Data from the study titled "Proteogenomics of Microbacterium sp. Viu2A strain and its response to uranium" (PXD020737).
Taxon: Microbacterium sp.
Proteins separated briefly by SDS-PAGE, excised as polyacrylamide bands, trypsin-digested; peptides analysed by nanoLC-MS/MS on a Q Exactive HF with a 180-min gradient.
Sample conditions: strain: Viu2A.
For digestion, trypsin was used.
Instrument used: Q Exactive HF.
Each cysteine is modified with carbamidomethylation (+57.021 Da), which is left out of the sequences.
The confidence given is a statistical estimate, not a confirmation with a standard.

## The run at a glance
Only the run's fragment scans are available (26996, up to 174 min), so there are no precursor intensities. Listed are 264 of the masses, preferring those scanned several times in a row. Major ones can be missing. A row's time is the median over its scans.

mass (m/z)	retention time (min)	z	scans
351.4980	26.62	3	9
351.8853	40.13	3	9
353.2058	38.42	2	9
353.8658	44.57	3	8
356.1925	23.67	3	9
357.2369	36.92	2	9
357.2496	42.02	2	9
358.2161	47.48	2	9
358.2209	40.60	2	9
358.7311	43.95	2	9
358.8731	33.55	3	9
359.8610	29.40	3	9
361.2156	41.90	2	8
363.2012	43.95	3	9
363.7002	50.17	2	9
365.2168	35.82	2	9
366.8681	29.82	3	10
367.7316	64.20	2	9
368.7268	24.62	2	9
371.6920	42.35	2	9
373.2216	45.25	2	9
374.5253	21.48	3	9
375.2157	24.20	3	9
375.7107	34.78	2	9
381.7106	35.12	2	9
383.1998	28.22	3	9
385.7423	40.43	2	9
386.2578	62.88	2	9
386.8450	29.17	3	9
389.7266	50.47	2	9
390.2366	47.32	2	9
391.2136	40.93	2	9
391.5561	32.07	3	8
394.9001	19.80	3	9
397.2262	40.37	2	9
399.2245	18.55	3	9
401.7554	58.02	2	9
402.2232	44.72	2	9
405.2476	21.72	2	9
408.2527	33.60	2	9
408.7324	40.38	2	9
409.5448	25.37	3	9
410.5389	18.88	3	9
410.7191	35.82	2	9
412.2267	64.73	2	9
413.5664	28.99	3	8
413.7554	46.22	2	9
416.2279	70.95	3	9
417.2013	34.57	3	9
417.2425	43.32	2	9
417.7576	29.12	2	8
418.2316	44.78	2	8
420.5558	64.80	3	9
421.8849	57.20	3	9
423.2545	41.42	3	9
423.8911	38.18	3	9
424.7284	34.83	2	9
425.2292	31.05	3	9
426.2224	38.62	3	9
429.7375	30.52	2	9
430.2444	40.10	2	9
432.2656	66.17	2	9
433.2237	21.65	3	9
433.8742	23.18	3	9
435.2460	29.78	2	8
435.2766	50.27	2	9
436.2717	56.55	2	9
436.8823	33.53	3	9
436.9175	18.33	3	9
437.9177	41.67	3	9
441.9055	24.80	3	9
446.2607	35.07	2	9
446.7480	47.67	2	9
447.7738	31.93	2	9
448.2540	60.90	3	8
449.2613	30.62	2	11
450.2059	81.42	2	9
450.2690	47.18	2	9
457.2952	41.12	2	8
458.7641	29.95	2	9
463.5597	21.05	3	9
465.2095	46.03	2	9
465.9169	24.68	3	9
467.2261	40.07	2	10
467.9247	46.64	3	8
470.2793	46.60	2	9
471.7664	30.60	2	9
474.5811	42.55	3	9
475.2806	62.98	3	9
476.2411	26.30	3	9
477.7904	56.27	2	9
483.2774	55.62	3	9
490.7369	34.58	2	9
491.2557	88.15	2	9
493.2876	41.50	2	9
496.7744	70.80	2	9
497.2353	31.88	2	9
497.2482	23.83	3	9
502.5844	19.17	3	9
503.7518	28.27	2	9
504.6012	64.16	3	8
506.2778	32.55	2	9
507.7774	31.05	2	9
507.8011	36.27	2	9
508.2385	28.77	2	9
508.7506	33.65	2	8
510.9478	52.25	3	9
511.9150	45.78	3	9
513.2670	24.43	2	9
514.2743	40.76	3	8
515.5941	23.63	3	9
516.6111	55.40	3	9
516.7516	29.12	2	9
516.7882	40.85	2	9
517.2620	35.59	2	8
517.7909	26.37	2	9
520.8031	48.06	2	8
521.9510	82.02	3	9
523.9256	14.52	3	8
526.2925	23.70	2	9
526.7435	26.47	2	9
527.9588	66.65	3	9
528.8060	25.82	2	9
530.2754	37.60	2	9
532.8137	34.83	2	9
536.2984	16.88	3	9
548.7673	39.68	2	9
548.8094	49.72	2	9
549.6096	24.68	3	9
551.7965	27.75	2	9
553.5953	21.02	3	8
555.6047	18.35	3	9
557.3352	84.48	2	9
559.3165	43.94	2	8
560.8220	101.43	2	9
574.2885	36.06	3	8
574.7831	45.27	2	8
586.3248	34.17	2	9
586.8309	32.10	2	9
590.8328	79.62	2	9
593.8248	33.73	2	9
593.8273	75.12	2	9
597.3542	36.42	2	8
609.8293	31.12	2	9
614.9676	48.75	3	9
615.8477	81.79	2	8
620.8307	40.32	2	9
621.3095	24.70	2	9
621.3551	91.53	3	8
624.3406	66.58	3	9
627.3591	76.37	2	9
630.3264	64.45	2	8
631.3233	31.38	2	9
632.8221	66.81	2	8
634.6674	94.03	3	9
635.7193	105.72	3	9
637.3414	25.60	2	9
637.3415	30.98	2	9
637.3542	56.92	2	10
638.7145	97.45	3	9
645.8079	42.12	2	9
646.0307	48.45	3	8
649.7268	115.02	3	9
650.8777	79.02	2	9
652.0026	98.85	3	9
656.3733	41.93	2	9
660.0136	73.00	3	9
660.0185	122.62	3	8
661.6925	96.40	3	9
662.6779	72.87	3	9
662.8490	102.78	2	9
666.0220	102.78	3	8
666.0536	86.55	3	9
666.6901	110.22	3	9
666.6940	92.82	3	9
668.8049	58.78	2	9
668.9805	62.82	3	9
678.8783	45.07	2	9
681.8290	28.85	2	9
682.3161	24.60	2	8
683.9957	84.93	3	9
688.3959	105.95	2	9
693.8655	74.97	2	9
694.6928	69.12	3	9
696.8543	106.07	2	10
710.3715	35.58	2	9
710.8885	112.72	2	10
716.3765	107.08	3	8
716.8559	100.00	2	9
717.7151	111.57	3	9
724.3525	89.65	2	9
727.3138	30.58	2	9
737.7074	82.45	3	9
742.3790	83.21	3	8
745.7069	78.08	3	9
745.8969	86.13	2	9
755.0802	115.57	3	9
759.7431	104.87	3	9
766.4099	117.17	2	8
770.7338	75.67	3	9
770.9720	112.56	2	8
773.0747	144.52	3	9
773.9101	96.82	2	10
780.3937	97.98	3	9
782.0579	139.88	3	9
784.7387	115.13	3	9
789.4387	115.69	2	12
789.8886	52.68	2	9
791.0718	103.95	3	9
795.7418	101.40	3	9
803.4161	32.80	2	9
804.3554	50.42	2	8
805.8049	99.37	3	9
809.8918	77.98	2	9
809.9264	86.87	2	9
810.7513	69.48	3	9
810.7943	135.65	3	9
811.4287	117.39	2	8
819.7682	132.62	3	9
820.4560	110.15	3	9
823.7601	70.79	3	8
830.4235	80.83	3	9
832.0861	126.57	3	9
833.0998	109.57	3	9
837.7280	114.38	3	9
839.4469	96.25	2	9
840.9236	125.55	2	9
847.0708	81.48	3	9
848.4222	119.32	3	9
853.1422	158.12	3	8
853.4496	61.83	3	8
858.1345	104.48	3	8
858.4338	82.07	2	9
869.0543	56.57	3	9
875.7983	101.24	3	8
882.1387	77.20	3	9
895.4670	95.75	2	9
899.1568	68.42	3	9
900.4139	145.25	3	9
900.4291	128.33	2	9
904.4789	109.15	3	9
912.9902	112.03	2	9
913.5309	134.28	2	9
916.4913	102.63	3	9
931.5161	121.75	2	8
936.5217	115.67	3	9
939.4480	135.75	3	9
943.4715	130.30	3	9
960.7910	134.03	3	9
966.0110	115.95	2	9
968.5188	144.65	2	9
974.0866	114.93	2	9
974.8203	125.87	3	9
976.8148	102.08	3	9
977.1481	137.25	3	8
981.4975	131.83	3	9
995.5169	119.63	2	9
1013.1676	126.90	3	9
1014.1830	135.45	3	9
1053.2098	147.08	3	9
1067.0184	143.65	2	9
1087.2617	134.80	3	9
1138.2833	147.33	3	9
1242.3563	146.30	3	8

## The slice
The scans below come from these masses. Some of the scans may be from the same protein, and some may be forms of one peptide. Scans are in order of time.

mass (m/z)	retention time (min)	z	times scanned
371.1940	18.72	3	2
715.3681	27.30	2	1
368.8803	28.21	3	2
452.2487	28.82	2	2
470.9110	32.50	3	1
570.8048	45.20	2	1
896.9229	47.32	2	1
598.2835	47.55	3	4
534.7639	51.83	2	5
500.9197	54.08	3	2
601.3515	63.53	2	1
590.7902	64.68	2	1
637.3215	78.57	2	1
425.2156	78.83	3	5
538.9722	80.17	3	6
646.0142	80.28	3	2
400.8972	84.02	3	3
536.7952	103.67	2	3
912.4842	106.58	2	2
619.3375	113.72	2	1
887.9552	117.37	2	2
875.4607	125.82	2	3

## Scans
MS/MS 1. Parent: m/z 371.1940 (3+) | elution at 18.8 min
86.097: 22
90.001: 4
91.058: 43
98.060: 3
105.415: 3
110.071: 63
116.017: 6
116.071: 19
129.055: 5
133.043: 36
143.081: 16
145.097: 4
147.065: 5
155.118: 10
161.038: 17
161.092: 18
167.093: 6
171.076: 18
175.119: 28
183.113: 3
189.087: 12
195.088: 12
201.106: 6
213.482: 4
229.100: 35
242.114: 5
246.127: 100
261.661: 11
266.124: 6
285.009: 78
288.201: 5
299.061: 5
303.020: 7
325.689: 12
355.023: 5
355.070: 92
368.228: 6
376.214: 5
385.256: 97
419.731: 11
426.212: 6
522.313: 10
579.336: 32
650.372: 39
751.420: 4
Possible peptides:
1) CLSTAGHPIR	very strong
Marked peaks: [(175.119, "y1"), (288.201, "y2"), (385.256, "y3"), (522.313, "y4"), (261.661, "y4^2"), (579.336, "y5"), (650.372, "y6"), (325.689, "y6^2"), (751.420, "y7"), (376.214, "y7^2"), (419.731, "y8^2"), (368.228, "y3-NH3"), (133.043, "a1"), (246.127, "a2"), (161.092, "int. ST-CO"), (167.093, "int. GH-CO"), (171.076, "int. ST-H2O"), (189.087, "int. ST"), (195.088, "int. GH"), (266.124, "int. AGH"), (86.097, "L/I immonium"), (110.071, "H immonium")]

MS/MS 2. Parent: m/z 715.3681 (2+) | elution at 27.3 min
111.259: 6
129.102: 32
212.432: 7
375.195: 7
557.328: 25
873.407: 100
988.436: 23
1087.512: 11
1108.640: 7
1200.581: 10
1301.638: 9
Possible peptides:
1) KTLVDPNATDEAR	very strong
Marked peaks: [(375.195, "y3"), (873.407, "y8"), (988.436, "y9"), (1087.512, "y10"), (1200.581, "y11"), (1301.638, "y12"), (557.328, "b5")]

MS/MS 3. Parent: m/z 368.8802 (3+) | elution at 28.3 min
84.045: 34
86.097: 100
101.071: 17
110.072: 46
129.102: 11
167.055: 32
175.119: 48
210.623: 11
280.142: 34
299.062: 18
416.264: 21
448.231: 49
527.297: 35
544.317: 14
Possible peptides:
1) AAHPALQQLR	very strong
Marked peaks: [(175.119, "y1"), (416.264, "y3"), (544.317, "y4"), (280.142, "b3"), (448.231, "b5"), (527.297, "y4-NH3"), (84.045, "Q-NH3 immonium"), (86.097, "L/I immonium"), (101.071, "Q immonium"), (110.072, "H immonium")]

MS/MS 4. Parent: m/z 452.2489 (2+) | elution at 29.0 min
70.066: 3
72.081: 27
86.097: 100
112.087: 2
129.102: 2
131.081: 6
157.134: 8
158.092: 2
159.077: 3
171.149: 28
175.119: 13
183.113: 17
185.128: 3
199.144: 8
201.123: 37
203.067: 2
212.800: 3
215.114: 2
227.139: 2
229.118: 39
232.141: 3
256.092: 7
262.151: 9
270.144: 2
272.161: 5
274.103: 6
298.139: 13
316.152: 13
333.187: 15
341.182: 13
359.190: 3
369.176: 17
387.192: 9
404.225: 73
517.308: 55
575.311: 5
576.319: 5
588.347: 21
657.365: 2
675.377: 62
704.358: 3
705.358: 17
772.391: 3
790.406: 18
Possible peptides:
1) LDSAIATGR	very strong
Marked peaks: [(175.119, "y1"), (232.141, "y2"), (333.187, "y3"), (404.225, "y4"), (517.308, "y5"), (588.347, "y6"), (675.377, "y7"), (790.406, "y8"), (229.118, "b2"), (316.152, "b3"), (387.192, "b4"), (158.092, "y1-NH3"), (215.114, "y2-NH3"), (657.365, "y7-H2O"), (772.391, "y8-H2O"), (298.139, "b3-H2O"), (369.176, "b4-H2O"), (201.123, "a2"), (359.190, "a4"), (131.081, "int. SA-CO"), (157.134, "int. AI-CO"), (159.077, "int. SA"), (185.128, "int. AI"), (203.067, "int. DS"), (256.092, "int. DSA-H2O"), (272.161, "int. SAI"), (274.103, "int. DSA"), (86.097, "L/I immonium"), (112.087, "R-NH3 immonium")]

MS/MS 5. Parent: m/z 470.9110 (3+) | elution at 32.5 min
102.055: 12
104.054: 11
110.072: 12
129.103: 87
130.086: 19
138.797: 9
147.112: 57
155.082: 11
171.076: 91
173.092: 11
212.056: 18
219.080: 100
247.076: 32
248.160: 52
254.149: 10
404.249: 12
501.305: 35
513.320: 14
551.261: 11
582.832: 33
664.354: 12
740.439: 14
Possible peptides:
1) DMAHRGELPGVTK	strong
Marked peaks: [(147.112, "y1"), (248.160, "y2"), (404.249, "y4"), (501.305, "y5"), (582.832, "y11^2"), (247.076, "b2"), (129.103, "y1-H2O"), (130.086, "y1-NH3"), (219.080, "a2"), (155.082, "int. PG"), (254.149, "int. PGV"), (102.055, "E immonium"), (104.054, "M immonium"), (110.072, "H immonium")]

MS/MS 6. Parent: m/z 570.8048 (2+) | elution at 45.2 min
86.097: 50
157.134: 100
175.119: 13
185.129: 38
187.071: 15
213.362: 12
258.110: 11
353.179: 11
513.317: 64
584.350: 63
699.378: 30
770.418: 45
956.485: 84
Possible peptides:
1) ALGEADAPGALR	very strong
Marked peaks: [(175.119, "y1"), (513.317, "y5"), (584.350, "y6"), (699.378, "y7"), (770.418, "y8"), (956.485, "y10"), (185.129, "b2"), (353.179, "b4-H2O"), (157.134, "a2"), (187.071, "int. GE"), (258.110, "int. GEA"), (86.097, "L/I immonium")]

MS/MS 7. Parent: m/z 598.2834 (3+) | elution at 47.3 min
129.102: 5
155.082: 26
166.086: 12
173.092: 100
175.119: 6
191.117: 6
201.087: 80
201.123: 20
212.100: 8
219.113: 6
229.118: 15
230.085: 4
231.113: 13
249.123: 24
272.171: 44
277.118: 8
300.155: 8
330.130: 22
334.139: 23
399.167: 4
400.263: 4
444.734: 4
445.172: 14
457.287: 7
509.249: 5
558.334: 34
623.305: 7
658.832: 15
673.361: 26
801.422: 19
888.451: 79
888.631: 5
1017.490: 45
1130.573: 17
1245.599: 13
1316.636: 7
Possible peptides:
1) AEEFADLESQDTGKPR	very strong
Marked peaks: [(175.119, "y1"), (272.171, "y2"), (400.263, "y3"), (457.287, "y4"), (558.334, "y5"), (673.361, "y6"), (801.422, "y7"), (888.451, "y8"), (444.734, "y8^2"), (1017.490, "y9"), (509.249, "y9^2"), (1130.573, "y10"), (1245.599, "y11"), (623.305, "y11^2"), (1316.636, "y12"), (658.832, "y12^2"), (201.087, "b2"), (330.130, "b3"), (173.092, "a2"), (191.117, "int. FA-CO"), (201.123, "int. DL-CO"), (219.113, "int. FA"), (229.118, "int. DL"), (249.123, "int. EF-CO"), (277.118, "int. EF"), (300.155, "int. ADL"), (334.139, "int. FAD")]

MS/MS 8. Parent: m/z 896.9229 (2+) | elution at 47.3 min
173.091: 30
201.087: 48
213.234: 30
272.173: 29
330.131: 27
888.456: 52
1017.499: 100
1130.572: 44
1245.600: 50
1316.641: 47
Same neutral mass as scan 7, in a different charge state and at about the same time. The peaks in common include scan 7's b2, b3, y2, y8, y9, y10, y11 and y12.
Possible peptides:
1) AEEFADLESQDTGKPR	very strong
Marked peaks: [(272.173, "y2"), (888.456, "y8"), (1017.499, "y9"), (1130.572, "y10"), (1245.600, "y11"), (1316.641, "y12"), (201.087, "b2"), (330.131, "b3"), (173.091, "a2")]

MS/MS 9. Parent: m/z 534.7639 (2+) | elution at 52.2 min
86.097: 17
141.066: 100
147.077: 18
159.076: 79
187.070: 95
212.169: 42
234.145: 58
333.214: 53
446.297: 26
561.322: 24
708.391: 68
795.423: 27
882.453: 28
Possible peptides:
1) ADSSFDIVSK	very strong
Marked peaks: [(234.145, "y2"), (333.214, "y3"), (446.297, "y4"), (561.322, "y5"), (708.391, "y6"), (795.423, "y7"), (882.453, "y8"), (187.070, "b2"), (159.076, "a2"), (86.097, "L/I immonium")]

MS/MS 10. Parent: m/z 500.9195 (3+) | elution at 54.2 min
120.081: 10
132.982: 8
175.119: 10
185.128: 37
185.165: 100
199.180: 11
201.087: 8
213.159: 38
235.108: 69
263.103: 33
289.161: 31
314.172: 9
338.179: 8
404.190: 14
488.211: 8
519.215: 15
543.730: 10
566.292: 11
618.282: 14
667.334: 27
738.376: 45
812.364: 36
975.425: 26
Possible peptides:
1) VLLAEYGHVDDGGR	very strong
Marked peaks: [(175.119, "y1"), (289.161, "y3"), (404.190, "y4"), (519.215, "y5"), (618.282, "y6"), (812.364, "y8"), (975.425, "y9"), (213.159, "b2"), (543.730, "y10-H2O^2"), (185.165, "a2"), (185.128, "int. LA"), (201.087, "int. AE"), (314.172, "int. LAE")]

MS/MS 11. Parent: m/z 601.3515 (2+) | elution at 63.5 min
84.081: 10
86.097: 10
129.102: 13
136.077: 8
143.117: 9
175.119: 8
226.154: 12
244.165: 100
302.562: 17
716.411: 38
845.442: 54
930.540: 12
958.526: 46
Possible peptides:
1) RVFVVDELPK	strong
Marked peaks: [(244.165, "y2"), (716.411, "b6"), (845.442, "b7"), (958.526, "b8"), (129.102, "y1-H2O"), (226.154, "y2-H2O"), (930.540, "a8"), (84.081, "K-NH3 immonium"), (86.097, "L/I immonium")]

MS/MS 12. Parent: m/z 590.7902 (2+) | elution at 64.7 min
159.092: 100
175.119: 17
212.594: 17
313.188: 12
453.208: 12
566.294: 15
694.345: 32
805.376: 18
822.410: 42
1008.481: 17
Possible peptides:
1) ATWQQLYDR	very strong
Marked peaks: [(175.119, "y1"), (453.208, "y3"), (566.294, "y4"), (694.345, "y5"), (822.410, "y6"), (1008.481, "y7"), (805.376, "y6-NH3"), (159.092, "W immonium")]

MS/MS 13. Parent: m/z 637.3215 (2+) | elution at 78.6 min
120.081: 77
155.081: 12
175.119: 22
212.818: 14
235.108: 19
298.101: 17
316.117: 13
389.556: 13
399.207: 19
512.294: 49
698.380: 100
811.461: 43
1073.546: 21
Possible peptides:
1) EADFLWISHR	very strong
Marked peaks: [(175.119, "y1"), (399.207, "y3"), (512.294, "y4"), (698.380, "y5"), (811.461, "y6"), (1073.546, "y8"), (316.117, "b3"), (298.101, "b3-H2O"), (120.081, "F immonium")]

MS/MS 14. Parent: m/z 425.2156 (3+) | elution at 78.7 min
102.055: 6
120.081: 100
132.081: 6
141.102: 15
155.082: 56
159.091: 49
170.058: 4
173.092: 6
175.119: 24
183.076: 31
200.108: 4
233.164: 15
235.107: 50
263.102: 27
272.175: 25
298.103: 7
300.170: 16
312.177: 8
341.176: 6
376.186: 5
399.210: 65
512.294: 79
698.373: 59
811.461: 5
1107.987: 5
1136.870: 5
The same neutral mass as scan 13, in a different charge state and at about the same time. The peaks in common include that scan's y1, y3, y4, y5 and y6.
Possible peptides:
1) EADFLWISHR	very strong
Marked peaks: [(175.119, "y1"), (312.177, "y2"), (399.210, "y3"), (200.108, "y3^2"), (512.294, "y4"), (698.373, "y5"), (811.461, "y6"), (341.176, "y5-NH3^2"), (183.076, "b2-H2O"), (298.103, "b3-H2O"), (102.055, "a1"), (173.092, "a2"), (235.107, "int. DF-CO"), (263.102, "int. DF"), (272.175, "int. LW-CO"), (300.170, "int. LW"), (376.186, "int. DFL"), (120.081, "F immonium"), (159.091, "W immonium")]

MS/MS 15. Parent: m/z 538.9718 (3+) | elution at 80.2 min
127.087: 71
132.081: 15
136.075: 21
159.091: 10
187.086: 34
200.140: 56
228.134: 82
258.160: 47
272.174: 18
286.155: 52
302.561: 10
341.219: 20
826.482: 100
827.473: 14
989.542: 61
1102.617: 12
Possible peptides:
1) VWINIYPDRPLTK	strong
Marked peaks: [(826.482, "y7"), (989.542, "y8"), (1102.617, "y9"), (286.155, "b2"), (258.160, "a2"), (200.140, "int. IN-CO"), (228.134, "int. IN"), (341.219, "int. INI"), (136.075, "Y immonium"), (159.091, "W immonium")]

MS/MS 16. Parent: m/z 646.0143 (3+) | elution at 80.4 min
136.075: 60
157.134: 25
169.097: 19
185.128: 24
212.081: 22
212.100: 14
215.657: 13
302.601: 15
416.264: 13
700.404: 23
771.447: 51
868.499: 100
Possible peptides:
1) ALGYTNITYAPAGQVIQR	strong
Marked peaks: [(416.264, "y3"), (700.404, "y6"), (771.447, "y7"), (868.499, "y8"), (185.128, "b2"), (157.134, "a2"), (169.097, "int. AP"), (136.075, "Y immonium")]

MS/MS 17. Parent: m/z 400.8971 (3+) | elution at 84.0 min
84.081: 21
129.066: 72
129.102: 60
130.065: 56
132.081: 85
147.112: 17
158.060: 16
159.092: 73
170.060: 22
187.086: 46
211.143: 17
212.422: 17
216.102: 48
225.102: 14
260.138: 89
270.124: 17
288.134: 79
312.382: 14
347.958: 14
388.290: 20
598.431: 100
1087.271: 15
Possible peptides:
1) TWWEPLLKK	very strong
Marked peaks: [(147.112, "y1"), (388.290, "y3"), (598.431, "y5"), (288.134, "b2"), (129.102, "y1-H2O"), (270.124, "b2-H2O"), (260.138, "a2"), (211.143, "int. PL"), (84.081, "K-NH3 immonium"), (159.092, "W immonium")]

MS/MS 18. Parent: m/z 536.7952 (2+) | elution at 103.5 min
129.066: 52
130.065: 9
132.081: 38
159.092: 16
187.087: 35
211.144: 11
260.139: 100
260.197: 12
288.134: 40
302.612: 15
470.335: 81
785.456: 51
Compared with scan 17, the neutral mass is about 128.09 Da lighter. The peaks in common include that scan's b2. Moved by the same mass: that scan's y3 to 260.197 (y2 here), y5 to 470.335 (y4 here).
Possible peptides:
1) TWWEPLLK	strong
Marked peaks: [(260.197, "y2"), (470.335, "y4"), (785.456, "y6"), (288.134, "b2"), (260.139, "a2"), (211.144, "int. PL"), (159.092, "W immonium")]

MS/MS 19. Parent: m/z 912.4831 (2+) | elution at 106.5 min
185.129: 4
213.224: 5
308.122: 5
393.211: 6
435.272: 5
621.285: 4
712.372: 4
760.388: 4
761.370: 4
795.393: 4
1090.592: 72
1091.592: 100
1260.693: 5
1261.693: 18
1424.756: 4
Possible peptides:
1) IAESYGIPVVSTGDIFR	strong
Marked peaks: [(435.272, "y3"), (795.393, "y7"), (1090.592, "y10"), (1260.693, "y12"), (712.372, "y13^2"), (185.129, "b2"), (621.285, "b6"), (308.122, "int. SYG")]

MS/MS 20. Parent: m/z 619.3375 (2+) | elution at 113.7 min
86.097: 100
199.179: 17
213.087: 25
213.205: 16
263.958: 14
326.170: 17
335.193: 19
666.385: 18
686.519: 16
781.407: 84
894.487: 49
Possible peptides:
1) ETLIDFLASTK	strong
Marked peaks: [(335.193, "y3"), (666.385, "y6"), (781.407, "y7"), (894.487, "y8"), (213.087, "b2-H2O"), (326.170, "b3-H2O"), (86.097, "L/I immonium")]

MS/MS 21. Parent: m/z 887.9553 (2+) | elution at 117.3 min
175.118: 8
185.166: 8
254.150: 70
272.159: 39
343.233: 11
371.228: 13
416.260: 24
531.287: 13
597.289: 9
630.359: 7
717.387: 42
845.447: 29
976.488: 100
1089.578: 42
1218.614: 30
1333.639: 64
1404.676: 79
Possible peptides:
1) ASLVADEIMQSVDQLR	very strong
Marked peaks: [(175.118, "y1"), (416.260, "y3"), (531.287, "y4"), (630.359, "y5"), (717.387, "y6"), (845.447, "y7"), (976.488, "y8"), (1089.578, "y9"), (1218.614, "y10"), (1333.639, "y11"), (1404.676, "y12"), (272.159, "b3"), (371.228, "b4"), (254.150, "b3-H2O"), (343.233, "a4")]

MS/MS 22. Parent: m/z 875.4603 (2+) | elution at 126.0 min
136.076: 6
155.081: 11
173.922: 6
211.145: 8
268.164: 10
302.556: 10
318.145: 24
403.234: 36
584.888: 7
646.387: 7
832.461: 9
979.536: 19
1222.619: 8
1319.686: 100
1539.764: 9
Possible peptides:
1) LPGYPGWFWTVTVAR	very strong
Marked peaks: [(646.387, "y6"), (832.461, "y7"), (979.536, "y8"), (1222.619, "y10"), (1319.686, "y11"), (1539.764, "y13"), (211.145, "b2"), (268.164, "b3"), (155.081, "int. PG"), (318.145, "int. PGY"), (136.076, "Y immonium")]

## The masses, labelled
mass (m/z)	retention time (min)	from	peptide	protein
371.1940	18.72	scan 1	CLSTAGHPIR	Iron-sulfur cluster-binding protein, RIESKE family (A0A4Y4B5T9)
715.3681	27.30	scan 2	KTLVDPNATDEAR	rpsN
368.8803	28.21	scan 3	AAHPALQQLR	glgE
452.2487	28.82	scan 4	LDSAIATGR	Protoporphyrinogen oxidase (A0AAD3ZYL8)
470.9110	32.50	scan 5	DMAHRGELPGVTK	rpsN
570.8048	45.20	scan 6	ALGEADAPGALR	glgE
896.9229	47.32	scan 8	AEEFADLESQDTGKPR	betB
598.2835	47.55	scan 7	AEEFADLESQDTGKPR	betB
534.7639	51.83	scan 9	ADSSFDIVSK	YajQ family cyclic di-GMP-binding protein (A0ACD4B4C5)
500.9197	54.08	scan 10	VLLAEYGHVDDGGR	Nucleotidyltransferase (A0ACD4B7N9)
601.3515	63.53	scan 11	RVFVVDELPK	AMP-binding protein (A0AAD3X6T0)
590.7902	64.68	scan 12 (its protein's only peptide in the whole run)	ATWQQLYDR	Histidinol-phosphate transaminase (A0ACD4B9I5) (rests on one peptide)
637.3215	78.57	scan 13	EADFLWISHR	Iron-sulfur cluster-binding protein, RIESKE family (A0A4Y4B5T9)
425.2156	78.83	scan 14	EADFLWISHR	Iron-sulfur cluster-binding protein, RIESKE family (A0A4Y4B5T9)
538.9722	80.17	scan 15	VWINIYPDRPLTK	rplP
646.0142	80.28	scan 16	ALGYTNITYAPAGQVIQR	Iron-sulfur cluster-binding protein, RIESKE family (A0A4Y4B5T9)
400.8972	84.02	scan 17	TWWEPLLKK	Iron-sulfur cluster-binding protein, RIESKE family (A0A4Y4B5T9)
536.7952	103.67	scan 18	TWWEPLLK	Iron-sulfur cluster-binding protein, RIESKE family (A0A4Y4B5T9)
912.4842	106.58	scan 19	IAESYGIPVVSTGDIFR	adk
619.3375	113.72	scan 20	ETLIDFLASTK	anthranilate synthase (A0AAJ5SHN7)
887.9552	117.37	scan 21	ASLVADEIMQSVDQLR	betB
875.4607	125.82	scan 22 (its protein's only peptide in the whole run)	LPGYPGWFWTVTVAR	Uncharacterized protein (A0A4Y4B4E4) (rests on one peptide)

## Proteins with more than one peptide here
- Scans 1, 13, 14, 16, 17 and 18: 5 peptides of Iron-sulfur cluster-binding protein, RIESKE family (F6W70_08500, A0A4Y4B5T9, Microbacterium maritypicum). These scans cover residues 51-60, 96-113, 335-343 and 500-509 of its 525 residues.
- Scans 2 and 5: 2 peptides of Small ribosomal subunit protein uS14 (rpsN, A0A147F112, Microbacterium testaceum). These scans cover residues 29-41 and 86-98 of its 101 residues.
- Scans 3 and 6: 2 peptides of Alpha-1,4-glucan:maltose-1-phosphate maltosyltransferase (glgE, A0A4Y4B2D8, Microbacterium maritypicum). These scans cover residues 45-56 and 604-613 of its 713 residues.
- Scans 7, 8 and 21: 2 peptides of Gamma-aminobutyraldehyde dehydrogenase (betB, A0A4Y4B6E3, Microbacterium maritypicum). These scans cover residues 88-119 of its 483 residues.